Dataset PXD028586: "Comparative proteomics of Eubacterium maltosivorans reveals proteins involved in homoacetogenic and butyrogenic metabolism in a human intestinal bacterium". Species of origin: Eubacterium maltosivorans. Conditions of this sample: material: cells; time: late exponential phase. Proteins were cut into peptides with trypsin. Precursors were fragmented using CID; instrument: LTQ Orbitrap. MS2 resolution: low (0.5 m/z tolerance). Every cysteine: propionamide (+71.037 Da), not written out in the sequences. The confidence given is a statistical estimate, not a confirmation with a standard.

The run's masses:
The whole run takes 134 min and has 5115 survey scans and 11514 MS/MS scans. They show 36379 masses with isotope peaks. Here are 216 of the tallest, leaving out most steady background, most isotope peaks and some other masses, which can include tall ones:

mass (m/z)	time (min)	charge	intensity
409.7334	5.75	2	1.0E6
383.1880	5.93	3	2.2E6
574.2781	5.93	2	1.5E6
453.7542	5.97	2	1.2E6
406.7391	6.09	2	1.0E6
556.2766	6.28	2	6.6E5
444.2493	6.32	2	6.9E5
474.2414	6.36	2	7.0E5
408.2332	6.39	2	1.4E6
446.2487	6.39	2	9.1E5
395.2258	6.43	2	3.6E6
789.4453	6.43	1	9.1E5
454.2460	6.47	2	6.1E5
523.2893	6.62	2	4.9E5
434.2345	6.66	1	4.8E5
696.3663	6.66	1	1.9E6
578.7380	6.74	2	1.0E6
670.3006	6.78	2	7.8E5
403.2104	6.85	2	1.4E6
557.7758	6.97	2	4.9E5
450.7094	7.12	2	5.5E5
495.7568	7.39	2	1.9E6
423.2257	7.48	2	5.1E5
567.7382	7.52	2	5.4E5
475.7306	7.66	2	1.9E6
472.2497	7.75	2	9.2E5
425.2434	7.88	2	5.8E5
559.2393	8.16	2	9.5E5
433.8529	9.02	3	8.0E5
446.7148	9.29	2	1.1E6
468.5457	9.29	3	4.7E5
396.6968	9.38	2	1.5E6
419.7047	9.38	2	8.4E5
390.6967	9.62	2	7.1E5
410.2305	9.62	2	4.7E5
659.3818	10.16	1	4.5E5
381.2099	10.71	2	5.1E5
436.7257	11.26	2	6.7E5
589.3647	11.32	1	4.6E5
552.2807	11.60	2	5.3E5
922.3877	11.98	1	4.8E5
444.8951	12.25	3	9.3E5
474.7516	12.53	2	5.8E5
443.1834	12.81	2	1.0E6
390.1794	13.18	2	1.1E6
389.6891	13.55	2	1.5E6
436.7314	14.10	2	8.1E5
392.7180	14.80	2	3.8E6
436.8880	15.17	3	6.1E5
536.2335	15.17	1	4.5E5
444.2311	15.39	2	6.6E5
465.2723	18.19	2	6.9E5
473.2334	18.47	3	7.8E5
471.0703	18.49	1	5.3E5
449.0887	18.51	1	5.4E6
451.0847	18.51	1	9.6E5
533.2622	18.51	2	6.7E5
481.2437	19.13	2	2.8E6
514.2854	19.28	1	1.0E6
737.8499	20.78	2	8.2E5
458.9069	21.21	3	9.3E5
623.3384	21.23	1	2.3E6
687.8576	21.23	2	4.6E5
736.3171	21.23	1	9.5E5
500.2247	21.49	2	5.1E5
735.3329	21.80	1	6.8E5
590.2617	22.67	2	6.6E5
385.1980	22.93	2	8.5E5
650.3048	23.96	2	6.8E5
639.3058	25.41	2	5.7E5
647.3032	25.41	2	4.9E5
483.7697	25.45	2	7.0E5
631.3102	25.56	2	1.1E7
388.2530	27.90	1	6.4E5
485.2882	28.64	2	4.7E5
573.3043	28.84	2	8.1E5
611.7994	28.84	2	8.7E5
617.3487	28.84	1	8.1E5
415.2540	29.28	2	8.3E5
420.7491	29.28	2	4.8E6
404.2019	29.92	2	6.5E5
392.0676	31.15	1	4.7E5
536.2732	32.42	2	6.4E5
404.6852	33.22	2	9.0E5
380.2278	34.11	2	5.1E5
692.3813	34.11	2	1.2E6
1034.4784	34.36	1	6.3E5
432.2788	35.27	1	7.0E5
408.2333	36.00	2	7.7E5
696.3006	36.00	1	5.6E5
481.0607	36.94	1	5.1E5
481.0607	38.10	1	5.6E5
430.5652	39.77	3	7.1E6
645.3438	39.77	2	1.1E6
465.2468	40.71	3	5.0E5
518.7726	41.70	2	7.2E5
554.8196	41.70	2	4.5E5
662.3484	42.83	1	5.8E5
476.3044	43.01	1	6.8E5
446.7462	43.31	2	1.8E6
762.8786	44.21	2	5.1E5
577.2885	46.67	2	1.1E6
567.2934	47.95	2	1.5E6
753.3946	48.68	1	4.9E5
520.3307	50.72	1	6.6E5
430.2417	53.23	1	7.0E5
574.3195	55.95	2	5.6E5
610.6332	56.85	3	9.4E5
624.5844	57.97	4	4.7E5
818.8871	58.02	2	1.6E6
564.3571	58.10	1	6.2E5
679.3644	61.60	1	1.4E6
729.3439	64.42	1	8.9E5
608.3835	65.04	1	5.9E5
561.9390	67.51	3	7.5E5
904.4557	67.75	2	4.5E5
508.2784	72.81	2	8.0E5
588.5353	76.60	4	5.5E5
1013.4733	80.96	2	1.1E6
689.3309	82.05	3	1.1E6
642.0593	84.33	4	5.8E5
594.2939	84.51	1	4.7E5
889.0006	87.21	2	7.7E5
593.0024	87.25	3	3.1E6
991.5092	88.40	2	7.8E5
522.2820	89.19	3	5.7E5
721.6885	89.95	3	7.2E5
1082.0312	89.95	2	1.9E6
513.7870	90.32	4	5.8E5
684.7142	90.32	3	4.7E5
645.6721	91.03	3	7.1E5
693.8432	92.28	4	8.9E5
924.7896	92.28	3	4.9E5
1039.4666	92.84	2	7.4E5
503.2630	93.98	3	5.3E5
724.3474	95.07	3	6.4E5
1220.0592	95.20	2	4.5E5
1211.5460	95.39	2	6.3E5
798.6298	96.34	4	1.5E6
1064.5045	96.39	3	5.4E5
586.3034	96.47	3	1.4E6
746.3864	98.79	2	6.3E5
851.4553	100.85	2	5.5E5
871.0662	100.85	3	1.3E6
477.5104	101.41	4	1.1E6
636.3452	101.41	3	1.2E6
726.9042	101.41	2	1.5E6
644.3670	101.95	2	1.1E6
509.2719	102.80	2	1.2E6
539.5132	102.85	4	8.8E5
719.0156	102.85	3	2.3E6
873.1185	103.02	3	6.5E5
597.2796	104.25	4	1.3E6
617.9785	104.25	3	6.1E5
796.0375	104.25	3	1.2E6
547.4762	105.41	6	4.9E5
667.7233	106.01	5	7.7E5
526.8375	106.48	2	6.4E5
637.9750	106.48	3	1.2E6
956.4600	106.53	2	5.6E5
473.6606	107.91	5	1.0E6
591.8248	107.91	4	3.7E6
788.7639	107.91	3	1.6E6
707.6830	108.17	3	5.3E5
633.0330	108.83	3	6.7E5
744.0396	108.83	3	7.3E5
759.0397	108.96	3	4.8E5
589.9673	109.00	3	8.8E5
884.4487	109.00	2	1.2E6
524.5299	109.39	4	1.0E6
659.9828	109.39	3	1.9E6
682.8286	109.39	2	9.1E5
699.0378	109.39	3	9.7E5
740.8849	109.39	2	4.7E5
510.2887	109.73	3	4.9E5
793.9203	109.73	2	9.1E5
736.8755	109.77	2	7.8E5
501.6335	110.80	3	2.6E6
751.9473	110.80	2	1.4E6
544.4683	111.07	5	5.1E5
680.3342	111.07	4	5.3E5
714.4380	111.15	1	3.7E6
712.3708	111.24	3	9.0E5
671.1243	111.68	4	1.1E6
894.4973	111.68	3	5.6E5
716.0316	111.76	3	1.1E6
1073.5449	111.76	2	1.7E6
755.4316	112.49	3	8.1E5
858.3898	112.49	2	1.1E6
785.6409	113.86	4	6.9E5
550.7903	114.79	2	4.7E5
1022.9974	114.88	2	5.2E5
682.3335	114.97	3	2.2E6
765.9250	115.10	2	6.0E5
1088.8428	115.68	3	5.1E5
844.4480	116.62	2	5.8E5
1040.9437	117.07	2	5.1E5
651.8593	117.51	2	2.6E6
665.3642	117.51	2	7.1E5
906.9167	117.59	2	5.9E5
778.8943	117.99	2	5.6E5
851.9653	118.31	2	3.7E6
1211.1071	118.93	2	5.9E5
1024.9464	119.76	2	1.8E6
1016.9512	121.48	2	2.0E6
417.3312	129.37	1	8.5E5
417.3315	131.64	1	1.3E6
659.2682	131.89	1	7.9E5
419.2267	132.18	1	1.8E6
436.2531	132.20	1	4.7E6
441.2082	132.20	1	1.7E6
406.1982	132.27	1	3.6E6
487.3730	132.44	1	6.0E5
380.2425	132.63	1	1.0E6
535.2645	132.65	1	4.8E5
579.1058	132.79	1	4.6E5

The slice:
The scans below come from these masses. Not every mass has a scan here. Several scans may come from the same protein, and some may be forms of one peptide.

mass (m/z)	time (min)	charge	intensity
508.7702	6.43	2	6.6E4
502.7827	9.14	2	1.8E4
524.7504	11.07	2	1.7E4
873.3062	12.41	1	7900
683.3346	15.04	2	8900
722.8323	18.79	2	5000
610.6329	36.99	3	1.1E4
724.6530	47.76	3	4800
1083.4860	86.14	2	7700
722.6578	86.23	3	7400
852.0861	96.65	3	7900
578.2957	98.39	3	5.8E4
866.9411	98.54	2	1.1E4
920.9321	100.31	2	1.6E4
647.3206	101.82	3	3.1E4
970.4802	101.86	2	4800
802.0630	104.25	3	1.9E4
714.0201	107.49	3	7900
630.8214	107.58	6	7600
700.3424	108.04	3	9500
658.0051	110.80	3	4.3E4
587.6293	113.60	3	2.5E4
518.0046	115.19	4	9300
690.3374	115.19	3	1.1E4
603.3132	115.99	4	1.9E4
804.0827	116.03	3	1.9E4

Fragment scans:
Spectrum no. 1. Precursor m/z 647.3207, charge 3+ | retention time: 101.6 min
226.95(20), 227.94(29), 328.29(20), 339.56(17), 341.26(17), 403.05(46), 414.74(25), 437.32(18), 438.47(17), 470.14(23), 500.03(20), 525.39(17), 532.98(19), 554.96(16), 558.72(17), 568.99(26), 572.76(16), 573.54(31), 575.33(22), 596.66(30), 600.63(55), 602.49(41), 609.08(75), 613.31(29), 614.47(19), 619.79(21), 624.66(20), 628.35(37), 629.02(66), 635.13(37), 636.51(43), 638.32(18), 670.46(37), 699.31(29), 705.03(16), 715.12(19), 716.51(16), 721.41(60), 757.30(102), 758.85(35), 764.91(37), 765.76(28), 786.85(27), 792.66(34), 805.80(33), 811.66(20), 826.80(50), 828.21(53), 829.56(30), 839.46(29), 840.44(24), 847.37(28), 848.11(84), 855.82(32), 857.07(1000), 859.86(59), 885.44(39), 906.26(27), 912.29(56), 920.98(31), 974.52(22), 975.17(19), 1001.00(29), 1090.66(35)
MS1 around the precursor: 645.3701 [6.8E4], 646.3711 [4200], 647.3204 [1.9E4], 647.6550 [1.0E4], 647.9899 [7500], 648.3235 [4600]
Peptide matches:
1. VQEAAEVMELTAQDLHR [90%]
What each peak is: y15(2+) 857.07, y13(2+) 757.30, y15-18(2+) 848.11, b6 628.35, y16(2+) 920.98

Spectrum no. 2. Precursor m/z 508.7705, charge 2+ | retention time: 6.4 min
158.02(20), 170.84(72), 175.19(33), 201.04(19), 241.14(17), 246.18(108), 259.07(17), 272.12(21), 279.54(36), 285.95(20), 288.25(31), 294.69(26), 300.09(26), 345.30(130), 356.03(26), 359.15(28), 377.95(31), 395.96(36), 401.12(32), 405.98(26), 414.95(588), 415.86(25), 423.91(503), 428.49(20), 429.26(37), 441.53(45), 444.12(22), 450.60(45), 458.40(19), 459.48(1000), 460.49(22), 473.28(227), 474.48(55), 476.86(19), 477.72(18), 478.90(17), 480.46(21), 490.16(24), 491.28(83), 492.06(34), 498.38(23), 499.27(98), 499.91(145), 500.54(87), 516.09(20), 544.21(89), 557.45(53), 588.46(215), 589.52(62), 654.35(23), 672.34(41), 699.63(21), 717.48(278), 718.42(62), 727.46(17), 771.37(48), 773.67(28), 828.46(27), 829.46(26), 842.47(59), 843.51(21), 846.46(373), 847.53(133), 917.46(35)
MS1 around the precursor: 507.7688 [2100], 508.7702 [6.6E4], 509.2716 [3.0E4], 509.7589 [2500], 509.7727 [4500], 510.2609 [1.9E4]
Peptide matches:
1. VAEEDKVAR [99%]
What each peak is: y8(2+) 459.48, y7-18(2+) 414.95, y7(2+) 423.91, y7 846.46, y6 717.48, y4 473.28, y5 588.46, parent-18(2+) 499.91, y7 13C 847.53, y3 345.30, y2 246.18, b5 544.21, parent-17(2+) 500.54, y6 13C 718.42, y5 13C 589.52, b8 842.47, b7 771.37, b6 672.34, b4 429.26, y8 917.46, y1 175.19, y7-18 828.46, b3 300.09, y5(2+) 294.69, b6-18 654.35, b8 13C 843.51, a3 272.12

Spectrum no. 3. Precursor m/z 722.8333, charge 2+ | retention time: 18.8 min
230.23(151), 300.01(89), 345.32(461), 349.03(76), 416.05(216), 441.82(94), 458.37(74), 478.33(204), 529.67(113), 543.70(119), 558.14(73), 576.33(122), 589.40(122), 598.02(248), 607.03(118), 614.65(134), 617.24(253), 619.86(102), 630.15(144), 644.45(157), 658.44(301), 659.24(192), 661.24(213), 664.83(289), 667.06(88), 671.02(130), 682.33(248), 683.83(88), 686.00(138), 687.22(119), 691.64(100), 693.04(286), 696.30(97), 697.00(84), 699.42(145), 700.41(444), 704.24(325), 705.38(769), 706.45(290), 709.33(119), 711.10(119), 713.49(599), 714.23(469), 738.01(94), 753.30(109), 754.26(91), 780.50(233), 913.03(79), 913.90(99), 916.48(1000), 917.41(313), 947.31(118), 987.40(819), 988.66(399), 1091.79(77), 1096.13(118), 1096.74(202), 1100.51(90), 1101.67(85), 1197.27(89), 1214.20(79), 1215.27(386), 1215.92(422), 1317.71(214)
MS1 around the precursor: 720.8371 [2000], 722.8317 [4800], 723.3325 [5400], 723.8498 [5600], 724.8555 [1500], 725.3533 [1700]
Peptide matches: none found

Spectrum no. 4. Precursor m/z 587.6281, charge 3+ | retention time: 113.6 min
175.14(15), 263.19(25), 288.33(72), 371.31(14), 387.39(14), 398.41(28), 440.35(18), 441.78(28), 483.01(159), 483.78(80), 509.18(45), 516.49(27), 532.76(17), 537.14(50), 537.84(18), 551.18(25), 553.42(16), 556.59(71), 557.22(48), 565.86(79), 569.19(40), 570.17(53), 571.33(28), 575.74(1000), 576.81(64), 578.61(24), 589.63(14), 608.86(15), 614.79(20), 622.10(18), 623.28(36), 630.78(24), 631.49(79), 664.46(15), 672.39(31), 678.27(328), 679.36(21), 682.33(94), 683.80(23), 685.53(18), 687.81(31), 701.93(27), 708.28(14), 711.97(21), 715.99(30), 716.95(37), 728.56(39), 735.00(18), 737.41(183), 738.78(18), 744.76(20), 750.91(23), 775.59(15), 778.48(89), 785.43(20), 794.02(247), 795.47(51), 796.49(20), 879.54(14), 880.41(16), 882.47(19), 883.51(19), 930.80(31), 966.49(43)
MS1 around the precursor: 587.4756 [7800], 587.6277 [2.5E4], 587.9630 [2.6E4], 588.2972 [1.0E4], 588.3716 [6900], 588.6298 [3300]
Peptide matches:
1. HTNESLISTFDEVLR [99%]
What each peak is: b14(2+) 794.02, b13(2+) 737.41, b6 682.33, y6 778.48, b10(2+) 565.86, y2 288.33, b7 795.47, b5 569.19, b7(2+) 398.41, b8(2+) 441.78, y4 516.49, b7 13C 796.49

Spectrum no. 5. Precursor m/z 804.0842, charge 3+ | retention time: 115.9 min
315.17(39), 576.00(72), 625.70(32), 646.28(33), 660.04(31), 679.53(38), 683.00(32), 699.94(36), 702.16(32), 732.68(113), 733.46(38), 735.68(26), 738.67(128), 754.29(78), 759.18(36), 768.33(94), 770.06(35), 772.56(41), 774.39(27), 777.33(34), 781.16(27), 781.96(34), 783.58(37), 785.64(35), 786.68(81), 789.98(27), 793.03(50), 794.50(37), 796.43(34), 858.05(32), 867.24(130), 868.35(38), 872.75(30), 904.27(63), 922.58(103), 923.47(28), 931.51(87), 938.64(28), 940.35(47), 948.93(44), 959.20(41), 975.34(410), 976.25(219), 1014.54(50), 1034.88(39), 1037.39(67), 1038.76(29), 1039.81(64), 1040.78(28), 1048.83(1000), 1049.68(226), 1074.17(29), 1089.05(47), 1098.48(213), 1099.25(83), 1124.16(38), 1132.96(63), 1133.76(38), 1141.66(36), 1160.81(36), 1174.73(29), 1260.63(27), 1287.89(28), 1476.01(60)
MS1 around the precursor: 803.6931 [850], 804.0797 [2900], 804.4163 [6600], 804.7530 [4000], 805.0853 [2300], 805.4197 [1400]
Peptide matches:
1. TNVFSEEKPEVLDYIEKLEK [99%]
What each peak is: y17(2+) 1048.83, y16(2+) 975.34, y18(2+) 1098.48, y14(2+) 867.24, y12(2+) 738.67, y18(3+) 732.68, y7 922.58, y15(2+) 931.51, y12 1476.01, b9-18 1014.54, b3 315.17, y5 646.28, y7 13C 923.47, b11 1260.63

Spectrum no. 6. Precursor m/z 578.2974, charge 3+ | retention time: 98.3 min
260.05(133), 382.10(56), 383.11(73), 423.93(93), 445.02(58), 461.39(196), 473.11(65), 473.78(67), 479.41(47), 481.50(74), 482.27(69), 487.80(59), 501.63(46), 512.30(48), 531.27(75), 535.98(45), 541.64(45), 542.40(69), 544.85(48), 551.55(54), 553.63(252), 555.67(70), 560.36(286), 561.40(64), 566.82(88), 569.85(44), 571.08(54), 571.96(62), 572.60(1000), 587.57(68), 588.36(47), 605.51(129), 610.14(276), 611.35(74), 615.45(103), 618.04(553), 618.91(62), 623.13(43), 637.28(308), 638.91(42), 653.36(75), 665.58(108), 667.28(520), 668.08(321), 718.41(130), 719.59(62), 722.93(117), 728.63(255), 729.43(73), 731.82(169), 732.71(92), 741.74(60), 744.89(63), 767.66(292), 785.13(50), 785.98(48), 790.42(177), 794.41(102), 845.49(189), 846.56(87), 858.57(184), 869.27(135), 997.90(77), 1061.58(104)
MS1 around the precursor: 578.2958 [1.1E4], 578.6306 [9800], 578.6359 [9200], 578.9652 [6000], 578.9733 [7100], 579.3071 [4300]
Peptide matches:
1. QAAEVEMQKIESELK [99%]
What each peak is: parent-18(3+) 572.60, y10(2+) 618.04, y11(2+) 667.28, y13(2+) 767.66, b13-18(2+) 728.63, y9(2+) 553.63, y12(2+) 731.82, y2 260.05, y6 718.41, y5 605.51, y12-18(2+) 722.93, y7(2+) 423.93, y6 13C 719.59, y8(2+) 487.80, b4-18 382.10

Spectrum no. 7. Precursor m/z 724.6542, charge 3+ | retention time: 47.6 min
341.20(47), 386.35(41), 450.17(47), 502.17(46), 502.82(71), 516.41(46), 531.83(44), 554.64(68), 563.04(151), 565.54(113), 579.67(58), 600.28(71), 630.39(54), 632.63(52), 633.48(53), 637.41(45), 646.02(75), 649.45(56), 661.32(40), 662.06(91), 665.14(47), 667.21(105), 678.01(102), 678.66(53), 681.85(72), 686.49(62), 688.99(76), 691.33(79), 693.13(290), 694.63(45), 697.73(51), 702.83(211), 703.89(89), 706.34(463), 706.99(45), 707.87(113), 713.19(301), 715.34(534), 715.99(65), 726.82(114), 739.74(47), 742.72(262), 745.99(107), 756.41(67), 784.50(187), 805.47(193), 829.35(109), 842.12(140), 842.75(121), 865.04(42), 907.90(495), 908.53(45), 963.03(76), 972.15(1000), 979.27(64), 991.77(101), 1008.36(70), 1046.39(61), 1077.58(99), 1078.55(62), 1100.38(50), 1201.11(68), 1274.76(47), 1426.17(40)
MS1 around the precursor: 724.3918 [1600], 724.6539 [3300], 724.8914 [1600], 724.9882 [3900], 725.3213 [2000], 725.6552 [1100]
Peptide matches:
1. TQEMDGEASNDSTINEFKR [99%]
What each peak is: y17(2+) 972.15, y16(2+) 907.90, y5 693.13, y14(2+) 784.50, y15(2+) 842.12, b6 662.06, y12(2+) 691.33, y3 450.17

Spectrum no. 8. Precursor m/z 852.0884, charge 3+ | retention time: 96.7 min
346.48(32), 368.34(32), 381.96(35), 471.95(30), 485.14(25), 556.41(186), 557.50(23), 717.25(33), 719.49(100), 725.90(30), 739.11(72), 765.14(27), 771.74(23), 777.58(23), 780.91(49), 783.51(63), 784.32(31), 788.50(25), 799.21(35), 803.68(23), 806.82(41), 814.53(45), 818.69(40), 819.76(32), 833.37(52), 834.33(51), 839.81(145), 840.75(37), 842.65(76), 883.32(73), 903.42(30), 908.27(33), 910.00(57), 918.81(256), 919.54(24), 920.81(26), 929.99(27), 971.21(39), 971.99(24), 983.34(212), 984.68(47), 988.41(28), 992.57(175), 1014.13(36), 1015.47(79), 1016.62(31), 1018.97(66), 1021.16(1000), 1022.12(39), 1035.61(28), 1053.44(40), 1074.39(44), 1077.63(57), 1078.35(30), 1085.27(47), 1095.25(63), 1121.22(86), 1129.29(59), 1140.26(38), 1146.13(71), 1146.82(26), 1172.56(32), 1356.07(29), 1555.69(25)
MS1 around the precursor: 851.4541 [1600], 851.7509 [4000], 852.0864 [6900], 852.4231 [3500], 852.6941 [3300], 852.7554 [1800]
Peptide matches:
1. LAQSIGFAEADPTADIEGYDVSRK as its M+1 isotope [90%]
What each peak is: y19(2+) 1021.16, y17(2+) 918.81, y18-18(2+) 983.34, y18(2+) 992.57, y21(2+) 1121.22, y16(2+) 883.32, y14(2+) 783.51, y20(2+) 1077.63, y13(2+) 725.90, b10 988.41, b8 788.50

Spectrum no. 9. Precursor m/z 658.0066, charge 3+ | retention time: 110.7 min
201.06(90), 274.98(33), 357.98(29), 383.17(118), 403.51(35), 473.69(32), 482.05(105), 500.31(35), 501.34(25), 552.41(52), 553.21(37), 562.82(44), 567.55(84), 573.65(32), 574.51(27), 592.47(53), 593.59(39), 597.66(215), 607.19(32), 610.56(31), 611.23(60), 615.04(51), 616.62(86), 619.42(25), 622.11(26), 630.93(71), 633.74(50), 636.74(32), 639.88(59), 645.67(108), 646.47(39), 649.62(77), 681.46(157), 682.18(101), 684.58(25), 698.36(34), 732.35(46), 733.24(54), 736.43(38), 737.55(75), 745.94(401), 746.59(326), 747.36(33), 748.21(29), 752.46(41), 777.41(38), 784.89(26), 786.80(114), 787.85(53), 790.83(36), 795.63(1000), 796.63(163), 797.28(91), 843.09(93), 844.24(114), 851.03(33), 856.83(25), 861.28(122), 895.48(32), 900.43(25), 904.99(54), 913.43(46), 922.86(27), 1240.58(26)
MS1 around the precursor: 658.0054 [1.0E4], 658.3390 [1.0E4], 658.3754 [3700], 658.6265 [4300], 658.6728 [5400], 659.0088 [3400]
Peptide matches:
1. [Gln->pyro-Glu]-QAAEVEMQKIESELKQK [99%]
What each peak is: y13(2+) 795.63, y12(2+) 745.94, y15(3+) 597.66, y11(2+) 681.46, y7 861.28, b4 383.17, y13-18(2+) or y13-17(2+) 786.80, b5 482.05, b6 611.23, y6 732.35, b16(2+) 913.43, y15(2+) 895.48, b11 1240.58

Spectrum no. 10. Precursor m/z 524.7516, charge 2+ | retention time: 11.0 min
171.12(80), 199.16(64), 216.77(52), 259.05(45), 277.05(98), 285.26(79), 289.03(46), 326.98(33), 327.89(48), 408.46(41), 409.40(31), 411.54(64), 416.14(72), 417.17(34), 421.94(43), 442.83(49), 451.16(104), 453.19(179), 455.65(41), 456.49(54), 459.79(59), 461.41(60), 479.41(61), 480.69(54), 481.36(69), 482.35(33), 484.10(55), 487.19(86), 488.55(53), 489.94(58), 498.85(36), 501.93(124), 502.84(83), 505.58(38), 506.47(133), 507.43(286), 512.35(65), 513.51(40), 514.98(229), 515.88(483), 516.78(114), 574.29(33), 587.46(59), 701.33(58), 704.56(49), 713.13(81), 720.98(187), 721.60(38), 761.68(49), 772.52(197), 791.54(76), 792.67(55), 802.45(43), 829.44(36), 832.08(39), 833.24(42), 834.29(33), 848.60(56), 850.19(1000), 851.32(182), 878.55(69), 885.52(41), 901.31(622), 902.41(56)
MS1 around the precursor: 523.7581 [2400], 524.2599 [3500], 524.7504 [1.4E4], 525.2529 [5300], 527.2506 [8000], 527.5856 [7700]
Peptide matches:
1. VVEKMNAEE [99%]
What each peak is: y7 850.19, b8 901.31, parent-18(2+) 515.88, b7 772.52, y6 720.98, y7 13C 851.32, b8(2+) 451.16, y2 277.05, a2 171.12, b2 199.16, b6 701.33, b8 13C 902.41, y2-18 259.05, y7-17 833.24

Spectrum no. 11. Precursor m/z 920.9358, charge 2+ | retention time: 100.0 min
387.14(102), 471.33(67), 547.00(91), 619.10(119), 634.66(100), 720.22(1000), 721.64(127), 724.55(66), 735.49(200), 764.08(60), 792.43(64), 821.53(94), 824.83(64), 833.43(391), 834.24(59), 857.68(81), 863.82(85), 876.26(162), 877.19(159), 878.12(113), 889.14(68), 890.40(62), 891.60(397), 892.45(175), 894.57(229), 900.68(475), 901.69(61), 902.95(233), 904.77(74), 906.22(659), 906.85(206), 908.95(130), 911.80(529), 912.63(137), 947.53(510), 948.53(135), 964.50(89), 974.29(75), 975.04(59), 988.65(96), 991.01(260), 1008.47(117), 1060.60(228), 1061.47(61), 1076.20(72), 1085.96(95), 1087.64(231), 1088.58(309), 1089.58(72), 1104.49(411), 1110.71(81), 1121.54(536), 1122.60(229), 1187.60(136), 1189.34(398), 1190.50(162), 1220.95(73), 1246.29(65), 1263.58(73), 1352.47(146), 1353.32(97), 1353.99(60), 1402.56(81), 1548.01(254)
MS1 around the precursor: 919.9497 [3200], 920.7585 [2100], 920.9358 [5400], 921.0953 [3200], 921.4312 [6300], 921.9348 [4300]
Peptide matches:
1. TGNSEYELNLPEEAFK [90%]
What each peak is: y6 720.22, b10 1121.54, parent-18(2+) 911.80, y8 947.53, b10-17 1104.49, y10 1189.34, y7 833.43, b8 894.57, b10 13C 1122.60, y9 1060.60, b8-18 876.26, y10 13C 1190.50, y11 1352.47, y8 13C 948.53, b9 1008.47, y11 13C 1353.32, b5-18 471.33, y9 13C 1061.47, y7 13C 834.24

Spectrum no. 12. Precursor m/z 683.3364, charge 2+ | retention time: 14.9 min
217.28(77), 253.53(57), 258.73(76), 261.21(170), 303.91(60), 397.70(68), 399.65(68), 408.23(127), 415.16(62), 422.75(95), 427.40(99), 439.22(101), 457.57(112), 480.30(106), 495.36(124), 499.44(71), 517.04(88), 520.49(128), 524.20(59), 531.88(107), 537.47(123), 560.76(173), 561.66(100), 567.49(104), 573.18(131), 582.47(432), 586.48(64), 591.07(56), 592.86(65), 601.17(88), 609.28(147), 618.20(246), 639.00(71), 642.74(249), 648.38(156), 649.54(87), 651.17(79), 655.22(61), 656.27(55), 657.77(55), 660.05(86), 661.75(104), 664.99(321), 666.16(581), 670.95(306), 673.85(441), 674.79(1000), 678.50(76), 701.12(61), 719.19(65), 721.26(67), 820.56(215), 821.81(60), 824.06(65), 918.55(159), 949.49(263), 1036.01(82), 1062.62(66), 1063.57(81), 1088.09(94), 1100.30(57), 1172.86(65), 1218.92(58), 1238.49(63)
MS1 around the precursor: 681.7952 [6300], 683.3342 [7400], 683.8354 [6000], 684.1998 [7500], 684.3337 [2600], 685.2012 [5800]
Peptide matches:
1. MATIETAKESER [99%]
What each peak is: parent-18(2+) 674.79, y10(2+) 582.47, y8 949.49, y11(2+) 618.20, y7 820.56, y5 648.38, y4 520.49, y9(2+) or b10(2+) 531.88, y5 13C 649.54

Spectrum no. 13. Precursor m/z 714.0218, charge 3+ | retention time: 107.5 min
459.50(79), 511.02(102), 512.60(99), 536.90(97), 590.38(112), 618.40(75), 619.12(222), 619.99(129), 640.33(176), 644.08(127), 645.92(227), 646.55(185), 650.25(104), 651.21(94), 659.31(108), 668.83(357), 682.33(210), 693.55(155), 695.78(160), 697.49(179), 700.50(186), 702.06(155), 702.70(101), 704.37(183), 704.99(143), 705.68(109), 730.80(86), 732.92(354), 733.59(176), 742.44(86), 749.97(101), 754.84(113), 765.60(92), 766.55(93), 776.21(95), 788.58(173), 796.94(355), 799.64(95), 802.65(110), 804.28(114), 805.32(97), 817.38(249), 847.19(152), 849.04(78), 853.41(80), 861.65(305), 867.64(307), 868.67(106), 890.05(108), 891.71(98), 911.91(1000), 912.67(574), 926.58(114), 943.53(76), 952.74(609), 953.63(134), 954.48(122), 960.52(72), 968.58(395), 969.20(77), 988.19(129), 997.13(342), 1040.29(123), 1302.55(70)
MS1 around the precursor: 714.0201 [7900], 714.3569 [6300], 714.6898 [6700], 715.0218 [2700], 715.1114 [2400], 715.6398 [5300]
Peptide matches:
1. FGLTEQEVTDEVFRSPASK [99%]
What each peak is: y16(2+) 911.91, y17(2+) 968.58, y12(2+) 668.83, y14(2+) 796.94, y13(2+) 732.92, y18(2+) 997.13, y15(2+) 861.65, y11(2+) 619.12, y9(2+) 511.02

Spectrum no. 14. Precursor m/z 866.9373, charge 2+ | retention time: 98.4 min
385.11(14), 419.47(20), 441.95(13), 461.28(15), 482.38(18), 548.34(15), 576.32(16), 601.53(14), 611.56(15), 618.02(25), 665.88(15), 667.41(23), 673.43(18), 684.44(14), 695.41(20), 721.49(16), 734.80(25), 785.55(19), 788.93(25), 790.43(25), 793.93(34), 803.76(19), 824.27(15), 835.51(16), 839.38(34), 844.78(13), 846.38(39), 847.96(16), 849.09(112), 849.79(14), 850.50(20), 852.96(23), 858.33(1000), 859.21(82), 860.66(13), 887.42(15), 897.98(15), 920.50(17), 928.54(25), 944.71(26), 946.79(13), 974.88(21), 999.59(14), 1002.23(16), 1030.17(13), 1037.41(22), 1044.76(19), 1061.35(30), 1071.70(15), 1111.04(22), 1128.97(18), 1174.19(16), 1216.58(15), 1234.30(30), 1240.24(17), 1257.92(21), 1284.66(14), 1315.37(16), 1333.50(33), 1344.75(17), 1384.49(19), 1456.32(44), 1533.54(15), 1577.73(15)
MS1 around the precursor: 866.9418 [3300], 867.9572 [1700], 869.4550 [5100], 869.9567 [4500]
Peptide matches:
1. QAAEVEMQKIESELK [99%]
What each peak is: parent-18(2+) 858.33, y7 846.38, y11 1333.50, y10(2+) 618.02, y11(2+) 667.41

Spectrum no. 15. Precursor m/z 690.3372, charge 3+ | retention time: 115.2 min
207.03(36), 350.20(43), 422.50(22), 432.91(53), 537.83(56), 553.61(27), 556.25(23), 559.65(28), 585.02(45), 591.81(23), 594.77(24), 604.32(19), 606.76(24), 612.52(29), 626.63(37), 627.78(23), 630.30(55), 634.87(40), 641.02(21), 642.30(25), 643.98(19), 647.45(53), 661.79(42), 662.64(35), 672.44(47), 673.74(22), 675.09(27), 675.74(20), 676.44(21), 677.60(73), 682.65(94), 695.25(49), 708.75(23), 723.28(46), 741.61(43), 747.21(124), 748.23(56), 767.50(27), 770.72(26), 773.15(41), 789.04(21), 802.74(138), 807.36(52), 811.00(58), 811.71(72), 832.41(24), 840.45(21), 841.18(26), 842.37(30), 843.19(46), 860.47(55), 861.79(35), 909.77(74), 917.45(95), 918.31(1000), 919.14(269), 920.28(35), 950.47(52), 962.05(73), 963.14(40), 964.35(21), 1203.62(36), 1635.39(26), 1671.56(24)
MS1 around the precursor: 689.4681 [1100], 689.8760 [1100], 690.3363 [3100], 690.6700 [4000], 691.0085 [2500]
Peptide matches:
1. SFDVQEEEKGFFGFFKK [99%]
What each peak is: y15(2+) 918.31, y13-17(2+) 802.74, y12(2+) 747.21, y11(2+) 682.65, b16(2+) 962.05, y13(2+) 811.00, y14(2+) 860.47, b3 350.20, a2 207.03

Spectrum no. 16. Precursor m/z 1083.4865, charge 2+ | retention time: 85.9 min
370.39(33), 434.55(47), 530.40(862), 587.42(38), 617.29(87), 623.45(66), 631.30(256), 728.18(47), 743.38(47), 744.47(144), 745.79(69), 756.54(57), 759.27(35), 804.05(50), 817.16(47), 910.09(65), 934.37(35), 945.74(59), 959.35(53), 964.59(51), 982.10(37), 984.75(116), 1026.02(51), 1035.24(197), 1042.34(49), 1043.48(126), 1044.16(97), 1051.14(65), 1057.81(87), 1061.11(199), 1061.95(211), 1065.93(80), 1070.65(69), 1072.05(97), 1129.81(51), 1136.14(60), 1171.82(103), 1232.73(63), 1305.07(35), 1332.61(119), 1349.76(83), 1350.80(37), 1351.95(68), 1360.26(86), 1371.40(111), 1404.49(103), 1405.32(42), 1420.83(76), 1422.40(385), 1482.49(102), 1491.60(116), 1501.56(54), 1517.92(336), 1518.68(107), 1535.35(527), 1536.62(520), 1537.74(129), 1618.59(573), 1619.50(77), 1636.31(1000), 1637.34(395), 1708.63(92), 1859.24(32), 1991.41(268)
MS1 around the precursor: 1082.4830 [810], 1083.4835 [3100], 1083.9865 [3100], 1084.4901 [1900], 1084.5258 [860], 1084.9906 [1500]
Peptide matches:
1. EMAVEDAAFNENTLTPEER [99%]
What each peak is: b15 1636.31, y4 530.40, b15-18 1618.59, b14 1535.35, b15 13C 1637.34, b13 1422.40, y5 631.30, b10-17 1061.11, y6 744.47, y11-17 1332.61, y13 1491.60, b13-18 1404.49, y11 1349.76, y8 959.35, y14(2+) 804.05, b8 817.16, b7-18 728.18, y11 13C 1350.80

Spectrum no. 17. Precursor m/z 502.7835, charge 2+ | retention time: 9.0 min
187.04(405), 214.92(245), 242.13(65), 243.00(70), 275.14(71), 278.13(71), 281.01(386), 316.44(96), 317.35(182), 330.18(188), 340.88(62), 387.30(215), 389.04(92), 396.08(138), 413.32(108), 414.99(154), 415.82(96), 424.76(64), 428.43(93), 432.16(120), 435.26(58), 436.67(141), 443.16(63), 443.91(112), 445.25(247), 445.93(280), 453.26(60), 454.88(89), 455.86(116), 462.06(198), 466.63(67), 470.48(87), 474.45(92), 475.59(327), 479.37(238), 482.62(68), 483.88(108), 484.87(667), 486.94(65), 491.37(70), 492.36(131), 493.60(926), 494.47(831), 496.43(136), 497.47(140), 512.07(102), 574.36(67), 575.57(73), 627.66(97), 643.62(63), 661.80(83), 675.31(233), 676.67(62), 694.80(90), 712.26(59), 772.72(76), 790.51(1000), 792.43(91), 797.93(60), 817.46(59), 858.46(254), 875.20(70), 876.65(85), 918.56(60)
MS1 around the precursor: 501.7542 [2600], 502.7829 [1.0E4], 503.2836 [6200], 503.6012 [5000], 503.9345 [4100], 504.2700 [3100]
Peptide matches:
1. DVDTVTVKK [99%]
What each peak is: y7 790.51, parent-18(2+) 493.60, a2 187.04, y4 475.59, b8 858.46, y8(2+) 445.25, b2 214.92, y6 675.31, b3 330.18, y7(2+) 396.08, b4-18 413.32, y2 275.14, y5 574.36, b7-18 712.26

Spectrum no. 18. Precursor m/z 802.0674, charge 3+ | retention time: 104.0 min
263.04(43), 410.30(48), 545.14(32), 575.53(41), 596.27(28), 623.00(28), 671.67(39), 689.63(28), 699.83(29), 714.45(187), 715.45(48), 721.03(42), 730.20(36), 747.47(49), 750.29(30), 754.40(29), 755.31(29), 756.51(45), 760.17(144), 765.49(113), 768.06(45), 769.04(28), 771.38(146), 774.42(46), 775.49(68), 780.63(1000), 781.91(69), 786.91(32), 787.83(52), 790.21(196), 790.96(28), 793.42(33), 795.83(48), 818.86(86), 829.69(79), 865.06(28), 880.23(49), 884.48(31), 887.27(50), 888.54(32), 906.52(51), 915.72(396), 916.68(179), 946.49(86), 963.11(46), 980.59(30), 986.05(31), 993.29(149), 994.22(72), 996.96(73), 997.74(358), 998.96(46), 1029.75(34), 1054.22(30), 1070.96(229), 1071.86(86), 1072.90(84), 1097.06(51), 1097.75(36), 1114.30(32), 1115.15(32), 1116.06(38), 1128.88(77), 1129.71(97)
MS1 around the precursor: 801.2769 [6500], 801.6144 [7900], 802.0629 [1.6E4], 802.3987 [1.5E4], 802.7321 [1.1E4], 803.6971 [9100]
Peptide matches: unidentified

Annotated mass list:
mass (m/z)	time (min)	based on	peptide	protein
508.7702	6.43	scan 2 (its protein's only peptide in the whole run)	VAEEDKVAR	Homoserine dehydrogenase (A0A4P9C982) (rests on one peptide)
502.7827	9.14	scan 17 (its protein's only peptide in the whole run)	DVDTVTVKK	DUF348 domain-containing protein (A0A4P9C953) (rests on one peptide)
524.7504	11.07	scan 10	VVEKMNAEE	C_GCAxxG_C_C family protein (A0A4P9C749)
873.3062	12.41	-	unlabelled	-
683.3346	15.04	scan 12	MATIETAKESER	Toxic anion resistance protein (A0A4P9C3D2)
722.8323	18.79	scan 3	unlabelled	-
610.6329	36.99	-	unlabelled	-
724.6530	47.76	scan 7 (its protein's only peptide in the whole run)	TQEMDGEASNDSTINEFKR	Entericidin EcnA/B family protein (A0A4P9C3I3) (rests on one peptide)
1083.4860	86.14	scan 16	EMAVEDAAFNENTLTPEER	Toxic anion resistance protein (A0A4P9C3D2)
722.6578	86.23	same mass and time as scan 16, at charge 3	EMAVEDAAFNENTLTPEER	Toxic anion resistance protein (A0A4P9C3D2)
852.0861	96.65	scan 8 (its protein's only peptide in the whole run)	LAQSIGFAEADPTADIEGYDVSRK as its M+1 isotope	Homoserine dehydrogenase (A0A4P9C982) (rests on one peptide)
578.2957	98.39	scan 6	QAAEVEMQKIESELK	Toxic anion resistance protein (A0A4P9C3D2)
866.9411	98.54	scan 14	QAAEVEMQKIESELK	Toxic anion resistance protein (A0A4P9C3D2)
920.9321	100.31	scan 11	TGNSEYELNLPEEAFK	C_GCAxxG_C_C family protein (A0A4P9C749)
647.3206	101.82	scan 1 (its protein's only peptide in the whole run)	VQEAAEVMELTAQDLHR	accA (rests on one peptide)
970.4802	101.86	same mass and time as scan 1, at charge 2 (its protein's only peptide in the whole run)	VQEAAEVMELTAQDLHR	accA (rests on one peptide)
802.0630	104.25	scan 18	unlabelled	-
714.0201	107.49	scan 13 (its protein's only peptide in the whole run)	FGLTEQEVTDEVFRSPASK	argF (rests on one peptide)
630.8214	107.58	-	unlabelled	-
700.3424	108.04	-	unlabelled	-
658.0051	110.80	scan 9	[Gln->pyro-Glu]-QAAEVEMQKIESELKQK	Toxic anion resistance protein (A0A4P9C3D2)
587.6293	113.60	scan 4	HTNESLISTFDEVLR	Toxic anion resistance protein (A0A4P9C3D2)
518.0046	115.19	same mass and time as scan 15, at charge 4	SFDVQEEEKGFFGFFKK	Toxic anion resistance protein (A0A4P9C3D2)
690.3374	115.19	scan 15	SFDVQEEEKGFFGFFKK	Toxic anion resistance protein (A0A4P9C3D2)
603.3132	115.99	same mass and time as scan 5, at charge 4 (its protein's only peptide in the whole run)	TNVFSEEKPEVLDYIEKLEK	Citrate synthase (A0A4P9C778) (rests on one peptide)
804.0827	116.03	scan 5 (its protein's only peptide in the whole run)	TNVFSEEKPEVLDYIEKLEK	Citrate synthase (A0A4P9C778) (rests on one peptide)

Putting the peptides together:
- Scans 2 and 8: 2 peptides of Homoserine dehydrogenase (CPZ25_007910, A0A4P9C982). These scans cover residues 48-56 and 179-202 of its 414 residues.
- Scans 4, 6, 9, 12, 14, 15 and 16: 6 peptides of Toxic anion resistance protein (CPZ25_000255, A0A4P9C3D2). These scans cover residues 33-51, 112-128, 316-327, 337-351 and 361-377 of its 383 residues.
- Scans 10 and 11: 2 peptides of C_GCAxxG_C_C family protein (CPZ25_007970, A0A4P9C749). These scans cover residues 35-50 and 138-146 of its 146 residues.